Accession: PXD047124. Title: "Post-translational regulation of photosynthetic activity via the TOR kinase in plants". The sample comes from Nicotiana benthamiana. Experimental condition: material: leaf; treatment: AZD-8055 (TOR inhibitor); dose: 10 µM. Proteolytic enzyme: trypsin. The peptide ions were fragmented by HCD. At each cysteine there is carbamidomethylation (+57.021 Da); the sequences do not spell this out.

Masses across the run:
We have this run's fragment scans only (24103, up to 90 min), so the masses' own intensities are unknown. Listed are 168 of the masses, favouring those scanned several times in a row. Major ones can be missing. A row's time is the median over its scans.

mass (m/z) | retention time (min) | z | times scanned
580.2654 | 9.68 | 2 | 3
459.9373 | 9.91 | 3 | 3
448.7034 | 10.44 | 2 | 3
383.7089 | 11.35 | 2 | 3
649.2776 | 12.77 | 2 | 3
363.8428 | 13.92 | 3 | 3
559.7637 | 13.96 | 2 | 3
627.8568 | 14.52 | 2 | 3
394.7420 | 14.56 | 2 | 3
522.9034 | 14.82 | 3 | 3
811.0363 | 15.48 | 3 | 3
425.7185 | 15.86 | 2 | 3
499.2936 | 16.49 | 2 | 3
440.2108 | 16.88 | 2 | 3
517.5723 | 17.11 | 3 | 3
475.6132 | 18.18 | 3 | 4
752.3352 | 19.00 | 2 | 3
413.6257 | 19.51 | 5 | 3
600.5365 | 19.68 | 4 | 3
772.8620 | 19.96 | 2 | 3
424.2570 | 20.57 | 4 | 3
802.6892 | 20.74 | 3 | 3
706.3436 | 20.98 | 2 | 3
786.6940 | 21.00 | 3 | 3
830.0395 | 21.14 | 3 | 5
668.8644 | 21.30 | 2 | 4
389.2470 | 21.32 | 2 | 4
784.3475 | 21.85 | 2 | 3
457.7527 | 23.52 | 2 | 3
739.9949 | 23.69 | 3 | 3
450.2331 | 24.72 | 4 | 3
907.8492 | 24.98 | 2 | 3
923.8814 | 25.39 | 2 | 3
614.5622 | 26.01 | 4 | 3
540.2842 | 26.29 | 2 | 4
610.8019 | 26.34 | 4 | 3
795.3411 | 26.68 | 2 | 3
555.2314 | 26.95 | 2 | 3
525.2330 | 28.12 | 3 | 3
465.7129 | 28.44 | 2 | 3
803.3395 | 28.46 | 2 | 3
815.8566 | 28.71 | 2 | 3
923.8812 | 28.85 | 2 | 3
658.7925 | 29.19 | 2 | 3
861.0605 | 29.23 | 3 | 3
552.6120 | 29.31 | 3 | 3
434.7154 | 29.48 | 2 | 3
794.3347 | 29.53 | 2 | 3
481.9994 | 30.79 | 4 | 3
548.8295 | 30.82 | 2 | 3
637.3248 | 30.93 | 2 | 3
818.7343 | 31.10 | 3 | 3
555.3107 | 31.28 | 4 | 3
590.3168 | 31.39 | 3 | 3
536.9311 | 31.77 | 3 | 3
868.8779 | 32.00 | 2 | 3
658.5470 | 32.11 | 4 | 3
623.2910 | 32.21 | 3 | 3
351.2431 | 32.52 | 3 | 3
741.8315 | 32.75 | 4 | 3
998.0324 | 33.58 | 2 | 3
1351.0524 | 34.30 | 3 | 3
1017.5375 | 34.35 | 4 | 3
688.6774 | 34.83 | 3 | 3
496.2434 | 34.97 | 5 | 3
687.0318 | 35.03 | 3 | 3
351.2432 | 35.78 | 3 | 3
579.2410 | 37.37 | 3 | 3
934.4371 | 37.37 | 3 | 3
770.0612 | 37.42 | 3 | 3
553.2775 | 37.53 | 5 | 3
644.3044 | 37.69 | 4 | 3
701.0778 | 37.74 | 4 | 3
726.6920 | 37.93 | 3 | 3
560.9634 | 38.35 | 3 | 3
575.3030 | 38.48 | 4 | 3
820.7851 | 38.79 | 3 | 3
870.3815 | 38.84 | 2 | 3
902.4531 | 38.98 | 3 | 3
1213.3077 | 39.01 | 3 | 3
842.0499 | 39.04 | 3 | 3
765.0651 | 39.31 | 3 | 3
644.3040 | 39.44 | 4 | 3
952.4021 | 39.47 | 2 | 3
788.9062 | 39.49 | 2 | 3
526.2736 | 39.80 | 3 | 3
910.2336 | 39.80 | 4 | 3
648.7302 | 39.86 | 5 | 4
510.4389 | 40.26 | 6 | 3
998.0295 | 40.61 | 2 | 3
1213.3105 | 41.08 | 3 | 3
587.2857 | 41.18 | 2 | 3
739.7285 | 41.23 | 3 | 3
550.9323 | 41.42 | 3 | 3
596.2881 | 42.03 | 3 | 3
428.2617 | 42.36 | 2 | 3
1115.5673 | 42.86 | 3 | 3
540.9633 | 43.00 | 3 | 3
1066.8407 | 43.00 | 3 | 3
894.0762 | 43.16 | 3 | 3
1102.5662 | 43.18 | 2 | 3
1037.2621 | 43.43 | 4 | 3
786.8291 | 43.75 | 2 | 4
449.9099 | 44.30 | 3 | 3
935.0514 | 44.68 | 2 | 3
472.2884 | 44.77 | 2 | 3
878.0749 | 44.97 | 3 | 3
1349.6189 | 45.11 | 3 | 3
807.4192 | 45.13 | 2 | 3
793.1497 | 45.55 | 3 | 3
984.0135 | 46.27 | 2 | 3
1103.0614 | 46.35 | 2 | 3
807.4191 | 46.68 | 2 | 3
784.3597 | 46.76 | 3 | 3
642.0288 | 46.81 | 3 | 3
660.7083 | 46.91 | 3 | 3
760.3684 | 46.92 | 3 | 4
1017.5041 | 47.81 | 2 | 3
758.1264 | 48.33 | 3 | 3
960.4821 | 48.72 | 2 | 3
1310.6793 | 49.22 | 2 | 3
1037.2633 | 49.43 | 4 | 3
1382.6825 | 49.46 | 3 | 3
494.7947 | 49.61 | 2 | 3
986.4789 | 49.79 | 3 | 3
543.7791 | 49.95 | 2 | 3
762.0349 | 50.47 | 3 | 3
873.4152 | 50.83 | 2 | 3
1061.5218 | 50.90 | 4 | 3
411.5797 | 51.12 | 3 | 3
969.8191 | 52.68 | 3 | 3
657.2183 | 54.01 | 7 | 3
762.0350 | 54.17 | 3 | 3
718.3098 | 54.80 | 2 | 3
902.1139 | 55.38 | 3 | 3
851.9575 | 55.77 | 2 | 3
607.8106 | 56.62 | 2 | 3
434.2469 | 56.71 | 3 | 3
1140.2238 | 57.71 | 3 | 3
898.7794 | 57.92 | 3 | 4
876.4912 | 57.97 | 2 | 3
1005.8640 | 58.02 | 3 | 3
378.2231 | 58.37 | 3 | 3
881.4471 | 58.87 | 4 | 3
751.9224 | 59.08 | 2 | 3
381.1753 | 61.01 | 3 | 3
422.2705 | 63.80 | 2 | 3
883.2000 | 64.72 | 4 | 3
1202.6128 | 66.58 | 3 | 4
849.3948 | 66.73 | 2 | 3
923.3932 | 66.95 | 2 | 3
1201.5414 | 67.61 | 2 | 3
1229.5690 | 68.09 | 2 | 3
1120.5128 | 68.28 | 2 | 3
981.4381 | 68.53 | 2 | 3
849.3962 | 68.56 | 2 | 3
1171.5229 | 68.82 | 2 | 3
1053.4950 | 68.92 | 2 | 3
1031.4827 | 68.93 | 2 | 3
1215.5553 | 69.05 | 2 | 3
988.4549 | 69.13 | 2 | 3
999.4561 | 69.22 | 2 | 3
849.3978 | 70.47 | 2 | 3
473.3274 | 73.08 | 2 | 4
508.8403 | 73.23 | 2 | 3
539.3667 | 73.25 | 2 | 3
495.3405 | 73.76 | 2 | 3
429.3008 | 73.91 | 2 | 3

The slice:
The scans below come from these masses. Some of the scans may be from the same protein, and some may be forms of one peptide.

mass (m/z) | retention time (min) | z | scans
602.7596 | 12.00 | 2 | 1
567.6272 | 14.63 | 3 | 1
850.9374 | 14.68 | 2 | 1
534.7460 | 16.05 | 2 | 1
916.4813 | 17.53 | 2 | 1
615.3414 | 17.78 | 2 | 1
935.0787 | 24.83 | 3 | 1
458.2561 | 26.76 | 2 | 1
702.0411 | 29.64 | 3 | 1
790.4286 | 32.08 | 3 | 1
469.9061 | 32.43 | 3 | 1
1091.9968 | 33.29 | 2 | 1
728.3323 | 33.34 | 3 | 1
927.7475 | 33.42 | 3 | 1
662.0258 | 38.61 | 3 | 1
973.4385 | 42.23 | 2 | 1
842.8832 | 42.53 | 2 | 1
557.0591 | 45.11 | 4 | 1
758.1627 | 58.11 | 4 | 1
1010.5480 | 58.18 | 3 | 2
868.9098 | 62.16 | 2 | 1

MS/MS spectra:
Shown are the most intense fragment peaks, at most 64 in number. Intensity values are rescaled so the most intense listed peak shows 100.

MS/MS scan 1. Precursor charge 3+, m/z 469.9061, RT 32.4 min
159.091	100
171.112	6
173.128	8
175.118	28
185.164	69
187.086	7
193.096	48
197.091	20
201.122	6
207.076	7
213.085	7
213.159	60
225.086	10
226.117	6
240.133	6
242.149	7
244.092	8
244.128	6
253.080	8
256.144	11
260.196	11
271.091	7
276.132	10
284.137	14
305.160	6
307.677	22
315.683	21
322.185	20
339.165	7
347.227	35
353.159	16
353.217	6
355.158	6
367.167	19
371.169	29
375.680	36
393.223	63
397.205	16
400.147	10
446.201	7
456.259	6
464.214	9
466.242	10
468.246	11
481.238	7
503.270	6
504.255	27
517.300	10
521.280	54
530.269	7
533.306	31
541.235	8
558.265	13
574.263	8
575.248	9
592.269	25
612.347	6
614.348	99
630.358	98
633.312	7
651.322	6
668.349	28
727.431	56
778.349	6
Fragment assignments: W immonium 159.091, a2+ 193.096, y2+ 260.196, y5++ 315.683, y3+ 347.227, int. PWS-H2O 353.159, int. PWS 371.169, b4-H2O+ 446.201, b4+ 464.214, y8++ 530.269, y4+ 533.306, int. KDQW 558.265, b5-H2O+ 574.263, b5-NH3+ 575.248, b5+ 592.269, y5-H2O+ 612.347, y5+ 630.358, b6+ 778.349
Potential peptides:
1. GYKDQWPWSIK (confidence 99%)

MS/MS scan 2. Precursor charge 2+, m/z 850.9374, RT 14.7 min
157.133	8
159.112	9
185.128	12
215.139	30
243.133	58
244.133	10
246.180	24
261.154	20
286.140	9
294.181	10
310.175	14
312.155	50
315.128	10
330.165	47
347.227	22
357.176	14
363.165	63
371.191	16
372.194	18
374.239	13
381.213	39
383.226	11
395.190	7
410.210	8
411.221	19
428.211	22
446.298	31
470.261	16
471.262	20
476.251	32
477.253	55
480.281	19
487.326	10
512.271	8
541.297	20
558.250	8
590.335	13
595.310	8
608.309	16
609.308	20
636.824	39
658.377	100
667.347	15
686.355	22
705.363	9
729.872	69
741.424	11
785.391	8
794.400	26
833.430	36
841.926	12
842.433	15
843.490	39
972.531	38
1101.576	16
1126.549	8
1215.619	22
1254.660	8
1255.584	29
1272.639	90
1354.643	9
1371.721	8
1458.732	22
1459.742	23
Fragment assignments: a2+ 215.139, b2+ 243.133, y2+ 246.180, b3-H2O+ 312.155, b3+ 330.165, y3+ 347.227, b4-H2O+ 411.221, y4+ 446.298, int. PDVTV 512.271, y11++ 608.309, y12++ 636.824, y6+ 658.377, y13++ 686.355, y14++ 729.872, y15-H2O++ 785.391, y15++ 794.400, prec-H2O++ 841.926, prec-H2O++ 13C 842.433, y8+ 843.490, y9+ 972.531, y10+ 1101.576, y11+ 1215.619, b12+ 1255.584, y12+ 1272.639, b13+ 1354.643, y13+ 1371.721, y14+ 1458.732, y14+ 13C 1459.742
Potential peptides:
1. IESVGNEEGKPDVTVK (confidence 99%)

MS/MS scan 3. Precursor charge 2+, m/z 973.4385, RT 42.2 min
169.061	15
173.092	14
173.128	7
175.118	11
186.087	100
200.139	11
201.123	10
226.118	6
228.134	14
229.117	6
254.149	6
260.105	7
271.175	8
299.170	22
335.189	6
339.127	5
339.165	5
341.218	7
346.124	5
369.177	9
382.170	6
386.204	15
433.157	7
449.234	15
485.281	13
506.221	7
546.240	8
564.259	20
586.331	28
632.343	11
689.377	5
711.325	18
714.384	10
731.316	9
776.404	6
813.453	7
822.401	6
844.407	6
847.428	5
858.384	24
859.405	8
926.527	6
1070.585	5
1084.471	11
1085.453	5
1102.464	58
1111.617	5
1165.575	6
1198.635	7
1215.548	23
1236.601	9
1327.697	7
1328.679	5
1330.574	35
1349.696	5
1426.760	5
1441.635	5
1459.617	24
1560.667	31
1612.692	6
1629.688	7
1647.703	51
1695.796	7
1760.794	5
Fragment assignments: b2-NH3+ 169.061, int. IS-CO 173.128, b2+ 186.087, int. NI-CO 200.139, int. IS 201.123, int. NI 228.134, int. DI 229.117, a3+ 271.175, b3+ 299.170, y3+ 335.189, int. TED 346.124, b4-NH3+ 369.177, b4+ 386.204, int. STED 433.157, y4+ 449.234, y5+ 564.259, y6+ 711.325, b7+ 731.316, b8+ 844.407, y9+ 1102.464, y10+ 1215.548, y11+ 1330.574, y12+ 1459.617, y13+ 1560.667, y14-H2O+ 1629.688, y14+ 1647.703, y15+ 1760.794
Potential peptides:
1. ANISTEDIEDFFDNSTK (confidence 99%)

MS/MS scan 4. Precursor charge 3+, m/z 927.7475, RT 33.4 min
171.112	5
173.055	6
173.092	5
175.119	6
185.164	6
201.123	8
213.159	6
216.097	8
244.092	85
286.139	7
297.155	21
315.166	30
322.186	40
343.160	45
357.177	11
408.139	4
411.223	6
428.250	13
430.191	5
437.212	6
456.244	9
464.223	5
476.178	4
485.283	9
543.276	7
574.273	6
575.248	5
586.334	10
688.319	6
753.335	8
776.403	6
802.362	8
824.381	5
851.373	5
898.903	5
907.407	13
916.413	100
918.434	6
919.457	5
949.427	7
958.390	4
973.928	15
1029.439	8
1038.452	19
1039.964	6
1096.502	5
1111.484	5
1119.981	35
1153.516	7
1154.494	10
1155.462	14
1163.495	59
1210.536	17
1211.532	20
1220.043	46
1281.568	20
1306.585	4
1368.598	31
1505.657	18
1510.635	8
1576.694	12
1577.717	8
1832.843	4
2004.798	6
Fragment assignments: int. AV 171.112, b2+ 173.055, y1+ 175.119, int. VL-CO 185.164, int. LS 201.123, int. VL 213.159, a3+ 216.097, b3+ 244.092, int. DAV 286.139, a4+ 315.166, y2+ 322.186, b4+ 343.160, int. YED 408.139, a5+ 428.250, y3+ 437.212, b5+ 456.244, int. PSAAH 464.223, b6+ 543.276, y4+ 574.273, y5+ 688.319, y13++ 753.335, y6+ 802.362, y15++ 824.381, y17-H2O++ 907.407, y17++ 916.413, y7+ 949.427, y18++ 973.928, b10-H2O+ 1029.439, y19++ 1038.452, y8+ 1096.502, y20++ 1119.981, y9+ 1153.516, y21-H2O++ 1154.494, y21++ 1163.495, y10+ 1210.536, y22-NH3++ 1211.532, y22++ 1220.043, y11+ 1281.568, y12+ 1368.598, y13+ 1505.657, y14+ 1576.694
Potential peptides:
1. GDAVLSYEDPSAAHSAGGFFNNHDFR (confidence 99%)

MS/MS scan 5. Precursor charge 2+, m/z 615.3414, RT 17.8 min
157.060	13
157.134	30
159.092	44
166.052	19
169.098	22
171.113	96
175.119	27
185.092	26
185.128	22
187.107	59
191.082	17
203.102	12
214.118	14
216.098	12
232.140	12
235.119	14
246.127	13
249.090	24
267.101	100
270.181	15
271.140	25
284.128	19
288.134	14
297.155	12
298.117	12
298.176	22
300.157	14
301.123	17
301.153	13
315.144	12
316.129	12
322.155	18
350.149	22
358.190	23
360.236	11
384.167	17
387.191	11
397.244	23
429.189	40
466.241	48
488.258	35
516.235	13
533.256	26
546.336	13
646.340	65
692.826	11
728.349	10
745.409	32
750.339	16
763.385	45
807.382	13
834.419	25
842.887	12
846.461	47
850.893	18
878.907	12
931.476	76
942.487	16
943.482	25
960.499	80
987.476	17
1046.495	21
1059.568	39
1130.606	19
Fragment assignments: b2+ 171.113, b3+ 270.181, y3-H2O+ 387.191, y4-NH3+ 516.235, y4+ 533.256, y5+ 646.340, y6+ 745.409, y7+ 846.461, y8-H2O+ 942.487, y8+ 960.499, y9+ 1059.568, y10+ 1130.606
Potential peptides:
1. VAVNTVIQEEK (confidence 99%)

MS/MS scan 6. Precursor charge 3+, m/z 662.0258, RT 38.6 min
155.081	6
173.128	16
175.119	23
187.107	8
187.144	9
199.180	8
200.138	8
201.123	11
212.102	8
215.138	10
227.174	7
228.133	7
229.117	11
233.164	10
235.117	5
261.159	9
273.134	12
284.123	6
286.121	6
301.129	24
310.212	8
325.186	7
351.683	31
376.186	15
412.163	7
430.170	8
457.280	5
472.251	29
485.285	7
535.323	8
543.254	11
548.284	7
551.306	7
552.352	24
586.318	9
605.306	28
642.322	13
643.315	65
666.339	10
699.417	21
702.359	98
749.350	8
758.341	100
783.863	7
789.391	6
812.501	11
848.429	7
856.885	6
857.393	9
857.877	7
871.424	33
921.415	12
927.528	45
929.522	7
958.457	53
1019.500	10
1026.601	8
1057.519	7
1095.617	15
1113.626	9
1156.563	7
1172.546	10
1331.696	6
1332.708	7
Fragment assignments: int. SI-CO 173.128, y1+ 175.119, int. VS 187.107, int. SI 201.123, int. NP 212.102, int. LD 229.117, int. FL-CO 233.164, int. FL 261.159, int. PLV 310.212, int. NPL 325.186, int. FLD 376.186, int. PLVF 457.280, y4+ 472.251, b5-NH3+ 535.323, b5+ 552.352, y6+ 643.315, b6+ 699.417, y7+ 758.341, b7+ 812.501, y8+ 871.424, b8+ 927.528, y9+ 958.457, b9+ 1026.601, y10+ 1057.519, b10-H2O+ 1095.617, b10+ 1113.626, y11+ 1172.546
Potential peptides:
1. KNPLVFLDVSIDGNPAER (confidence 90%)

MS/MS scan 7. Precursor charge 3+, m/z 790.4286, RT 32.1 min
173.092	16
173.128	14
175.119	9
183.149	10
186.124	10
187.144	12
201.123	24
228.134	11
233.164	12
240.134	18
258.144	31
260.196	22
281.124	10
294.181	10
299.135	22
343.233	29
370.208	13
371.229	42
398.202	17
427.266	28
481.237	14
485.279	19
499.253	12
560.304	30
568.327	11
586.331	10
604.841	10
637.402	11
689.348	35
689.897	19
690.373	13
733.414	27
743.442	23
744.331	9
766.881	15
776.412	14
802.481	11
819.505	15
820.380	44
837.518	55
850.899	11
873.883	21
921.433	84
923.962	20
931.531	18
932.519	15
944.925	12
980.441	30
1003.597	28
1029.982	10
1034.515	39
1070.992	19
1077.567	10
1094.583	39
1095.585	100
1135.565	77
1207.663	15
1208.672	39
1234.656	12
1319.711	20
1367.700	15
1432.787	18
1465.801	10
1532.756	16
Fragment assignments: y2+ 260.196, int. PSN-H2O 281.124, int. PSN 299.135, int. VPSN 398.202, b4+ 427.266, y4-H2O+ 485.279, int. PSNVT 499.253, y5+ 560.304, b11++ 568.327, b6+ 637.402, y6+ 689.348, y14++ 766.881, b8-H2O+ 819.505, y7+ 820.380, b8+ 837.518, y8+ 921.433, b10-H2O+ 1003.597, y9+ 1034.515, y10+ 1135.565, y14+ 1532.756
Potential peptides:
1. IGKQPITVPSNVTLTMEGQDLK (confidence 99%)
Further peaks fit a co-eluting peptide: ISGLIYEETRGVLK (2+), giving b2+ 201.123, b3+ 258.144, b4+ 371.229, y7+ 802.481, y9+ 1094.583, y10+ 1207.663

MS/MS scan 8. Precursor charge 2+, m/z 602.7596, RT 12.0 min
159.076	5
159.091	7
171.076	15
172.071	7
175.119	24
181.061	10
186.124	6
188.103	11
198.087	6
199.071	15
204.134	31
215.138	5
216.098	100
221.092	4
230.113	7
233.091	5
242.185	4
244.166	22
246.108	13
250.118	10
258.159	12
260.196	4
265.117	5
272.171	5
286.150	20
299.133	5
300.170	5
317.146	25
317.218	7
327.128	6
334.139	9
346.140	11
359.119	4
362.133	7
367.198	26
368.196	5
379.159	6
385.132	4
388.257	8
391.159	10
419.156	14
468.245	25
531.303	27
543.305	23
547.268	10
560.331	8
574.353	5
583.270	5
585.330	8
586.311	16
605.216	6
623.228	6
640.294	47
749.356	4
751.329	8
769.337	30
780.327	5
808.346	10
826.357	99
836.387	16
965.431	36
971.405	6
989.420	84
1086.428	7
Fragment assignments: y2-H2O+ 186.124, a2+ 188.103, b2-H2O+ 198.087, b2-NH3+ 199.071, y2+ 204.134, b2+ 216.098, int. YG 221.092, int. TY 265.117, int. GEGD 359.119, b3-NH3+ 362.133, y3+ 367.198, b3+ 379.159, b4-NH3+ 419.156, y4+ 468.245, y5+ 583.270, b6-NH3+ 605.216, y6+ 640.294, y7-H2O+ 751.329, y7+ 769.337, y8-H2O+ 808.346, y8+ 826.357, y9-H2O+ 971.405, y9+ 989.420, y10-NH3+ 1086.428
Potential peptides:
1. TNYGEGDTYGK (confidence 99%)

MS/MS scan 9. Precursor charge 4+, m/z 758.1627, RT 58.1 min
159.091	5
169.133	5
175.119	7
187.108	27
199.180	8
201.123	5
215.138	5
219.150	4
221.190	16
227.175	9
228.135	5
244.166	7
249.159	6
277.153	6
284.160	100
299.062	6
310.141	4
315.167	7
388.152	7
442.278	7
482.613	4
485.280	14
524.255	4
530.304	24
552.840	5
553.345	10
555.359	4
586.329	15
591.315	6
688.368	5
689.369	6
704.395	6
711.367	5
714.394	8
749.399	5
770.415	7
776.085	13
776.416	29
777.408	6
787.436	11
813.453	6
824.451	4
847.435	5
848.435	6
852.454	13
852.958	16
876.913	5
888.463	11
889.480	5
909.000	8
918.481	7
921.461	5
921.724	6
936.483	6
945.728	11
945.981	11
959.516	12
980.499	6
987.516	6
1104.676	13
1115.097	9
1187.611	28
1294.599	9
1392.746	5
Fragment assignments: y1+ 175.119, a2+ 249.159, b2+ 277.153, int. PPD 310.141, int. ISN 315.167, y13+++ 482.613, y5+ 530.304, b5+ 591.315, b6+ 704.395, y8-NH3+ 770.415, y21+++ 776.085, y21+++ 13C 776.416, y8+ 787.436, y15++ 852.454, y15++ 13C 852.958, y16++ 909.000, y17++ 959.516, y20++ 1115.097, b25++ 1392.746
Potential peptides:
1. IYISNLPPDVTIEELRELFGSIGQVAR (confidence 90%)

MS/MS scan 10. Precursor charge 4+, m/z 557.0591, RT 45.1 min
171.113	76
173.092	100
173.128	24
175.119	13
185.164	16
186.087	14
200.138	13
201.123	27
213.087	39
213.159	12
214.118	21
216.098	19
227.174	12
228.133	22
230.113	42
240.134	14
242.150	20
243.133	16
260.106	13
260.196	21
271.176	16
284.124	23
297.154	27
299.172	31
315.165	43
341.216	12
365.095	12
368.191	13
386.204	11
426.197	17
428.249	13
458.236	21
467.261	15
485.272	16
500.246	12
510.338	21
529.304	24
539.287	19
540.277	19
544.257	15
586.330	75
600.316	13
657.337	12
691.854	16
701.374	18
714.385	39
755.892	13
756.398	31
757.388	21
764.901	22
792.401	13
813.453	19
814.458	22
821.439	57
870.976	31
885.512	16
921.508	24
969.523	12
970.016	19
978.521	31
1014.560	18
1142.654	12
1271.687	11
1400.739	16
Fragment assignments: b2+ 171.113, y2+ 260.196, int. VNT-H2O 297.154, int. VNT 315.165, int. VIQ 341.216, int. AVNT 386.204, int. NTVI 428.249, b5-H2O+ 467.261, b5+ 485.272, y4+ 510.338, y12-H2O++ 755.892, y12++ 764.901, y13++ 821.439, y14++ 870.976, y7+ 885.512, y15++ 921.508, y16-H2O++ 969.523, y16-NH3++ 970.016, y16++ 978.521, y8+ 1014.560, y9+ 1142.654, y10+ 1271.687, y11+ 1400.739
Potential peptides:
1. VAVNTVIQEEKEFLDHIIK (confidence 99%)

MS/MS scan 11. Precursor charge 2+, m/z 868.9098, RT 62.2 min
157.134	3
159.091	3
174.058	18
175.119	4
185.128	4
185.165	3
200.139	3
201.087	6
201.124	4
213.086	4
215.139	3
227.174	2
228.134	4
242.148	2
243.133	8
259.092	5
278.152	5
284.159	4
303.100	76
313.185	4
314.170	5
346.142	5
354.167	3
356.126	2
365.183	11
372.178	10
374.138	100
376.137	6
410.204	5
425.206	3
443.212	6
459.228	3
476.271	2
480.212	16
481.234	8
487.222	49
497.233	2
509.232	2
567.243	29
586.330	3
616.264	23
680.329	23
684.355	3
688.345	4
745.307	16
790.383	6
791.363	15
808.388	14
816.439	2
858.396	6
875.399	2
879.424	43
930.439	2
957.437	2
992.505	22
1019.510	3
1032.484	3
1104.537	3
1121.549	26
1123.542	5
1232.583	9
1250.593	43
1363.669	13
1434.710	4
Fragment assignments: int. AI-CO 157.134, b1+ 174.058, int. AI 185.128, int. EA 201.087, int. LS 201.124, int. IE-CO 215.139, int. QL 242.148, int. IE 243.133, int. EE 259.092, y2+ 278.152, b2+ 303.100, int. LAQ 313.185, int. EAI 314.170, a3+ 346.142, int. IEE-H2O 354.167, b3-H2O+ 356.126, y3+ 365.183, int. IEE 372.178, b3+ 374.138, int. EAIE 443.212, a4+ 459.228, y4+ 480.212, b4+ 487.222, y5+ 567.243, b5+ 616.264, y6+ 680.329, b6+ 745.307, y7-NH3+ 791.363, y7+ 808.388, b7+ 858.396, y8+ 879.424, y9+ 992.505, y10+ 1121.549, y11-H2O+ 1232.583, y11+ 1250.593, y12+ 1363.669, y13+ 1434.710
Potential peptides:
1. [Acetyl]-MEAIEELAQLSDSMK (confidence 99%)

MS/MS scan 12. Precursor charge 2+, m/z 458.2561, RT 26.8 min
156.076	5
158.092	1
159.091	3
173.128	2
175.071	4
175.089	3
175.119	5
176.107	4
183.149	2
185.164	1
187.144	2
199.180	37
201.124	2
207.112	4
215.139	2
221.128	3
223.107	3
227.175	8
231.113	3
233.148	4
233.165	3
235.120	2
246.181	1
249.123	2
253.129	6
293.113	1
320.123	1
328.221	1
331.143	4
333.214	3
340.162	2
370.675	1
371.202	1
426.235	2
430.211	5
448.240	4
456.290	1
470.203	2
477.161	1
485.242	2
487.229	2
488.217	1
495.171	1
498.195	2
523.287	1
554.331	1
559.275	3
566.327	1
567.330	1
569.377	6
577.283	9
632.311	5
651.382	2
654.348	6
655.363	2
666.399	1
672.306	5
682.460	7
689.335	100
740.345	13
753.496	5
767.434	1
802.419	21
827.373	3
Fragment assignments: -
Potential peptides: no peptide assigned

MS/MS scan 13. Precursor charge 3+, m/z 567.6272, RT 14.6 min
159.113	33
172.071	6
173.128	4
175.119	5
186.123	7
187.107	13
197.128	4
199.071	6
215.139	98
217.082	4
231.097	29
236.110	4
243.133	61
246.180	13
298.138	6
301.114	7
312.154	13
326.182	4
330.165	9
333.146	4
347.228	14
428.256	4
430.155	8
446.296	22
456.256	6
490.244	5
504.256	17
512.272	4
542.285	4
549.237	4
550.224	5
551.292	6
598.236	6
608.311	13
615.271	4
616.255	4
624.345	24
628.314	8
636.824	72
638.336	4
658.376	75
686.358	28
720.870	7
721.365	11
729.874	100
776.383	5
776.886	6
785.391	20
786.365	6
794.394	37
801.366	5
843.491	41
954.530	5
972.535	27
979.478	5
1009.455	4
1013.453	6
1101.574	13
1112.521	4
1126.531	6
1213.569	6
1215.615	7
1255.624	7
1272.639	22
The same neutral mass as scan 2, at another charge and at about the same time. Recurring here: scan 2's y10+, y11+, y11++, y12+, y12++, y13++, y14++ and y15++.
Fragment assignments: int. SV-CO 159.113, int. GN 172.071, int. GK 186.123, int. SV 187.107, int. ES-H2O 199.071, a2+ 215.139, int. ES 217.082, b2+ 243.133, y2+ 246.180, int. GNE 301.114, b3-H2O+ 312.154, b3+ 330.165, y3+ 347.228, int. GNEE 430.155, y4+ 446.296, int. PDVTV 512.272, y10-H2O++ 542.285, y10++ 551.292, y11++ 608.311, y12-NH3++ 628.314, y12++ 636.824, y6+ 658.376, y13++ 686.358, y14-H2O++ 720.870, y14-NH3++ 721.365, y14++ 729.874, y15-H2O++ 785.391, y15++ 794.394, y8+ 843.491, y9-H2O+ 954.530, y9+ 972.535, y10+ 1101.574, y11+ 1215.615, y12-NH3+ 1255.624, y12+ 1272.639
Potential peptides:
1. IESVGNEEGKPDVTVK (confidence 99%)

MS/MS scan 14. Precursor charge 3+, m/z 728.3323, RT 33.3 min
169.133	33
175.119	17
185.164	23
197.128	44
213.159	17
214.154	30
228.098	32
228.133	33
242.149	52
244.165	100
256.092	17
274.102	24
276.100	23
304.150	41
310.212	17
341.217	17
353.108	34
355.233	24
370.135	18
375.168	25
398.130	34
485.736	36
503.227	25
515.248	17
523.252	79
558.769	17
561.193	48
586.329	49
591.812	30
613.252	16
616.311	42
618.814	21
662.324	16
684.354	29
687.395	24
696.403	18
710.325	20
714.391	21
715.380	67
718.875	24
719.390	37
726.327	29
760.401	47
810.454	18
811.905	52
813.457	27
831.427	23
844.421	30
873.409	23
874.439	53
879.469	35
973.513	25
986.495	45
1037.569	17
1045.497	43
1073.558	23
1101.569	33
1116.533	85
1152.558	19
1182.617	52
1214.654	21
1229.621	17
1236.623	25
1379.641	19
Fragment assignments: y2+ 244.165, a3+ 256.092, int. GES 274.102, a4+ 370.135, b4+ 398.130, b5+ 561.193, y11++ 618.814, y6+ 684.354, y13++ 718.875, y15++ 811.905, y7+ 831.427, y10+ 1073.558, y11+ 1236.623
Potential peptides:
1. [Gln->pyro-Glu]-QDGNYGESIYGGKFPDEVPK (confidence 90%)

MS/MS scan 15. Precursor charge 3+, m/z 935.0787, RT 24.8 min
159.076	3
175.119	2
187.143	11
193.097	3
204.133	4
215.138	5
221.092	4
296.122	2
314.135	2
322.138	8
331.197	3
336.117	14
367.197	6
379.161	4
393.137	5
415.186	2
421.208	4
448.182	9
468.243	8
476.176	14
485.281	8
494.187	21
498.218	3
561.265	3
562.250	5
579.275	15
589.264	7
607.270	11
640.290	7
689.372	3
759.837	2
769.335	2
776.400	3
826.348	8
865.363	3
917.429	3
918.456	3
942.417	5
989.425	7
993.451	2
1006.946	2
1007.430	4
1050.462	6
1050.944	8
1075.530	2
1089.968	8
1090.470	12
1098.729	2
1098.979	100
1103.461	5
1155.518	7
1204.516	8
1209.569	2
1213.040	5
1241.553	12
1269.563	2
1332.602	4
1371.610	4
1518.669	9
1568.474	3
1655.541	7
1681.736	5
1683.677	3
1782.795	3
Fragment assignments: -
Potential peptides: no confident match

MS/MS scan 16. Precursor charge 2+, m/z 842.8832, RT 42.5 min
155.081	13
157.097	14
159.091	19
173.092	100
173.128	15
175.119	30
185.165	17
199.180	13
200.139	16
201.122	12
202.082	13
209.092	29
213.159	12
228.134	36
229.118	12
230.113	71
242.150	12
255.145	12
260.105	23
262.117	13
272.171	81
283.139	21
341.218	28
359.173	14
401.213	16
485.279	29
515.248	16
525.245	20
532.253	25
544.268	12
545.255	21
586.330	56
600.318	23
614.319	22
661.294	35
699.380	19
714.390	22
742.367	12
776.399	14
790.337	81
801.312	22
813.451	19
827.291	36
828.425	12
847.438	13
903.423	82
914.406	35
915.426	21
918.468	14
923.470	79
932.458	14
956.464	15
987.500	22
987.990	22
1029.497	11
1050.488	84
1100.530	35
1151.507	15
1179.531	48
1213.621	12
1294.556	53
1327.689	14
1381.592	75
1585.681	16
Fragment assignments: b2+ 157.097, y1+ 175.119, y2-NH3+ 255.145, y2+ 272.171, y3+ 401.213, y4+ 532.253, y5+ 661.294, y6+ 790.337, y7+ 903.423, y8+ 1050.488, y9+ 1179.531, y10+ 1294.556, y11+ 1381.592, y13+ 1585.681
Potential peptides:
1. VGFSDEFLEEMEPR (confidence 99%)

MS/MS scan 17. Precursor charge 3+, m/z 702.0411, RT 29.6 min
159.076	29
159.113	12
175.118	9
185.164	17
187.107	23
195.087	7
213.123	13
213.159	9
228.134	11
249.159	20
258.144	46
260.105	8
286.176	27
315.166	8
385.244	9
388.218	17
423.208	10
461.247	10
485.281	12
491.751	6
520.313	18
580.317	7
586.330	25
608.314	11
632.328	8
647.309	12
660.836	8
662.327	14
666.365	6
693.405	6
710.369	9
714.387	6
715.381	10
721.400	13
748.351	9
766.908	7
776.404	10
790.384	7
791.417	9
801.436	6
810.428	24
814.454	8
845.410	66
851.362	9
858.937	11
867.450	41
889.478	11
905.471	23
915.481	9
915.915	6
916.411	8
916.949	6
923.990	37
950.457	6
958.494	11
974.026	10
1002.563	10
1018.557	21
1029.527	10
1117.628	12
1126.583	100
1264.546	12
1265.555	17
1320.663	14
Fragment assignments: b2+ 159.076, y1+ 175.118, int. VL-CO 185.164, int. GH 195.087, int. VL 213.159, int. LN 228.134, b3+ 258.144, int. LNS 315.166, y9++ 423.208, y5+ 461.247, y13++ 632.328, y7+ 647.309, y14++ 660.836, y15++ 710.369, y8+ 748.351, y16++ 766.908, y17++ 810.428, y9+ 845.410, y18-NH3++ 858.937, y18++ 867.450, y19-NH3++ 915.481, y19++ 923.990, y10+ 958.494, y11+ 1029.527, y12+ 1126.583, y14+ 1320.663
Potential peptides:
1. SAVLNSLVGHPALPTGEGGATR (confidence 99%)

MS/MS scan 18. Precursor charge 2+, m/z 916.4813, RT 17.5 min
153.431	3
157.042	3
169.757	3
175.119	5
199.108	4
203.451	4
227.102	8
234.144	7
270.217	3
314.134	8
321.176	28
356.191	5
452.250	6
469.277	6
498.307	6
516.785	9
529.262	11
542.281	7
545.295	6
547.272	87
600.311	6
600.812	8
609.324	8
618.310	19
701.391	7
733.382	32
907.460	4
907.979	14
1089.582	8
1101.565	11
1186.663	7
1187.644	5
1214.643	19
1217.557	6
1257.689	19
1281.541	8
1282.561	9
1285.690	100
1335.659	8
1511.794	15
Fragment assignments: int. PE-CO 199.108, int. PE 227.102, y2+ 234.144, int. PES 314.134, y3+ 321.176, b4+ 498.307, y5-H2O+ 529.262, b9-H2O++ 542.281, y5+ 547.272, y6+ 618.310, prec-NH3++ 907.979, b9+ 1101.565, a10+ 1186.663, b10+ 1214.643, a11+ 1257.689, b11+ 1285.690, b13+ 1511.794
Potential peptides:
1. LVERPQNYTLAPESSK (confidence 90%)

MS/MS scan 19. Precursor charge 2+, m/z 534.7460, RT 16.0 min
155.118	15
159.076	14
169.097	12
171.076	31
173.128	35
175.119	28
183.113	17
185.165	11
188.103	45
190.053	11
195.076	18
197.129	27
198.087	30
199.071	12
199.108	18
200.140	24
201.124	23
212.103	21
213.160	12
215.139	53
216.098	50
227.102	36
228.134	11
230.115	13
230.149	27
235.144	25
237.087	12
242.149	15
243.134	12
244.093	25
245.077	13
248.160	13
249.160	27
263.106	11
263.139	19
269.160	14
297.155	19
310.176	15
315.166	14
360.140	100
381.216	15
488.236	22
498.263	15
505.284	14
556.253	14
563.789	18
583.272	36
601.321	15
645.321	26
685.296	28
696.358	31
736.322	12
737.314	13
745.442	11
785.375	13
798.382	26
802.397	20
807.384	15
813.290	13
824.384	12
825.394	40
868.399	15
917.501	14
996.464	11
Fragment assignments: a2+ 216.098, b2+ 244.093, y3+ 381.216, y5+ 583.272, y6+ 696.358, y7-H2O+ 807.384, y7+ 825.394
Potential peptides:
1. NEEISDSFK (confidence 98%)

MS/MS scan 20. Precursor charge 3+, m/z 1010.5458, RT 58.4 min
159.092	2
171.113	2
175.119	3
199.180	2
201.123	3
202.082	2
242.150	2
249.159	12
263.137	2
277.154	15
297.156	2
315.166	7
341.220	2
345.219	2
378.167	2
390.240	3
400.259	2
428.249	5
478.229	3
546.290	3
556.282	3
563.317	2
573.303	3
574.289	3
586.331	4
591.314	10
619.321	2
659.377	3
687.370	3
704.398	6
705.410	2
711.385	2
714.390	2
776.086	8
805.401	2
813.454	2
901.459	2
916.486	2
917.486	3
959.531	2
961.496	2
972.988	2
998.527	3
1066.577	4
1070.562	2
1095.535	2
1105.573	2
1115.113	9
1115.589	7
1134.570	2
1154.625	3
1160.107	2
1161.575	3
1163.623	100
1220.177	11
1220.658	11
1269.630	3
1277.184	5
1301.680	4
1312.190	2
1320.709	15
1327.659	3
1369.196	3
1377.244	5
The same neutral mass as scan 9, at another charge and at about the same time. Recurring here: that scan's b2+, b5+, b6+, y1+, y17++ and y20++.
Fragment assignments: int. IG 171.113, y1+ 175.119, int. IS 201.123, int. SN 202.082, a2+ 249.159, b2+ 277.154, int. ISN-H2O 297.156, int. ISN 315.166, y3+ 345.219, b3+ 390.240, int. ISNL 428.249, int. YISN 478.229, a5+ 563.317, b5-H2O+ 573.303, b5-NH3+ 574.289, b5+ 591.314, b6-NH3+ 687.370, b6+ 704.398, y9-H2O+ 916.486, y9-NH3+ 917.486, y17++ 959.531, y19++ 1066.577, y20++ 1115.113, y21-H2O++ 1154.625, y21++ 1163.623, y22++ 1220.177, y23++ 1277.184, y24-NH3++ 1312.190, y24++ 1320.709, y25++ 1377.244
Potential peptides:
1. IYISNLPPDVTIEELRELFGSIGQVAR (confidence 90%)

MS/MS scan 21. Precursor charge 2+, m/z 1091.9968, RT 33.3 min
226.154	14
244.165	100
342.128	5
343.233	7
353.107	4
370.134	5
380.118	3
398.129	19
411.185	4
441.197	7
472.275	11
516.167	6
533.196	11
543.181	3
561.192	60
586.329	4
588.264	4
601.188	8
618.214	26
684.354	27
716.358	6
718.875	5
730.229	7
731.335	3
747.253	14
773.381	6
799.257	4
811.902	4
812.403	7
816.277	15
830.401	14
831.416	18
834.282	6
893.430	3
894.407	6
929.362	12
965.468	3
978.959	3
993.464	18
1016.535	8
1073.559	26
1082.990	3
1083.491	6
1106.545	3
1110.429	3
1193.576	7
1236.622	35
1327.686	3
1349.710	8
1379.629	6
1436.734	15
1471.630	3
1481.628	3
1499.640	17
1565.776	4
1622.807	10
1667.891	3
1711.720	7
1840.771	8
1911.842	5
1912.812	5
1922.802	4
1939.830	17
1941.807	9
The same neutral mass as scan 14, at another charge and at about the same time. The peaks in common include that scan's b5+, y2+, y6+, y7+, y10+, y11+, y13++ and y15++.
Fragment assignments: y2-H2O+ 226.154, y2+ 244.165, int. PDE 342.128, y3+ 343.233, a4+ 370.134, b4-H2O+ 380.118, b4+ 398.129, int. PDEV 441.197, y4+ 472.275, a5+ 533.196, b5-H2O+ 543.181, b5+ 561.192, b6-NH3+ 601.188, b6+ 618.214, y6+ 684.354, y13++ 718.875, b7-NH3+ 730.229, b7+ 747.253, y15++ 811.902, y15++ 13C 812.403, b8-H2O+ 816.277, y7+ 831.416, b8+ 834.282, y16++ 893.430, b9-H2O+ 929.362, y18++ 978.959, y9+ 1016.535, y10+ 1073.559, prec-H2O++ 1082.990, prec-NH3++ 1083.491, b10+ 1110.429, y11+ 1236.622, y12+ 1349.710, y13+ 1436.734, b14-H2O+ 1481.628, b14+ 1499.640, y14+ 1565.776, y15+ 1622.807, b16+ 1711.720, b17+ 1840.771, a18+ 1911.842, b18-NH3+ 1922.802, b18+ 1939.830
Potential peptides:
1. [Gln->pyro-Glu]-QDGNYGESIYGGKFPDEVPK (confidence 99%)

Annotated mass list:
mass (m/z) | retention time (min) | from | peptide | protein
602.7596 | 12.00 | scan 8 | TNYGEGDTYGK | Stress protein DDR48-like (A0A1U7V0I2)
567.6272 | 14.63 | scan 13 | IESVGNEEGKPDVTVK | peptidylprolyl isomerase (A0A1S4AKN4)
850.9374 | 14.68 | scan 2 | IESVGNEEGKPDVTVK | peptidylprolyl isomerase (A0A1S4AKN4)
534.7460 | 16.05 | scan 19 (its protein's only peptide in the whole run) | NEEISDSFK | phenylalanine--tRNA ligase (A0A1U7Y8D9) (rests on one peptide)
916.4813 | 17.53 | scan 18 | LVERPQNYTLAPESSK | Coatomer subunit beta (A0A1S4A0V0)
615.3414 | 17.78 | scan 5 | VAVNTVIQEEK | a variant or close relative of Coatomer subunit beta (A0A1S4A0V0)
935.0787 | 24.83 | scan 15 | unknown | -
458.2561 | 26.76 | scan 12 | unknown | -
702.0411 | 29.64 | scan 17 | SAVLNSLVGHPALPTGEGGATR | dynamin GTPase (A0A1U7W067)
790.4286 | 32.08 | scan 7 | IGKQPITVPSNVTLTMEGQDLK | Large ribosomal subunit protein uL6c (A0A1U7X3N2)
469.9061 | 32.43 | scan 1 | GYKDQWPWSIK | Transcription initiation factor TFIID subunit 15b (A0A1U7XGT1)
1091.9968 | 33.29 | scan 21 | [Gln->pyro-Glu]-QDGNYGESIYGGKFPDEVPK | peptidylprolyl isomerase (A0A1S4AKN4)
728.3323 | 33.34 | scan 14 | [Gln->pyro-Glu]-QDGNYGESIYGGKFPDEVPK | peptidylprolyl isomerase (A0A1S4AKN4)
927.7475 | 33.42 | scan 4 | GDAVLSYEDPSAAHSAGGFFNNHDFR | Transcription initiation factor TFIID subunit 15b (A0A1U7XGT1)
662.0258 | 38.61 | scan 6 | KNPLVFLDVSIDGNPAER | peptidylprolyl isomerase (A0A1U7YI72)
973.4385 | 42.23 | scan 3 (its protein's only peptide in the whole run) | ANISTEDIEDFFDNSTK | Ribosome biogenesis protein NOP53 (A0A1U7YYY5) (rests on one peptide)
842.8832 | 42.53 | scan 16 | VGFSDEFLEEMEPR | Glucose-6-phosphate isomerase (A0A1U7W784)
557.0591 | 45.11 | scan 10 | VAVNTVIQEEKEFLDHIIK | a variant or close relative of Coatomer subunit beta (A0A1S4A0V0)
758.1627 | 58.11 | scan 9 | IYISNLPPDVTIEELRELFGSIGQVAR | Transcription initiation factor TFIID subunit 15b (A0A1U7XGT1)
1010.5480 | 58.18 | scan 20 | IYISNLPPDVTIEELRELFGSIGQVAR | Transcription initiation factor TFIID subunit 15b (A0A1U7XGT1)
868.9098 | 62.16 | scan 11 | [Acetyl]-MEAIEELAQLSDSMK | dynamin GTPase (A0A1U7W067)

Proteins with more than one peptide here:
- Scans 1, 4, 9 and 20: 3 peptides of Transcription initiation factor TFIID subunit 15b (LOC104237606, A0A1U7XGT1, Nicotiana sylvestris). These scans cover residues 323-349, 355-365 and 376-401 of its 461 residues.
- Scans 2, 13, 14 and 21: 2 peptides of peptidylprolyl isomerase (LOC107798663, A0A1S4AKN4, Nicotiana tabacum). These scans cover residues 80-99 and 152-167 of its 802 residues.
- Scans 5, 10 and 18: 3 peptides of Coatomer subunit beta (LOC107792487, A0A1S4A0V0, Nicotiana tabacum) or of its close relatives.
- Scans 11 and 17: 2 peptides of dynamin GTPase (LOC104223654, A0A1U7W067, Nicotiana sylvestris). These scans cover residues 1-15 and 51-72 of its 916 residues.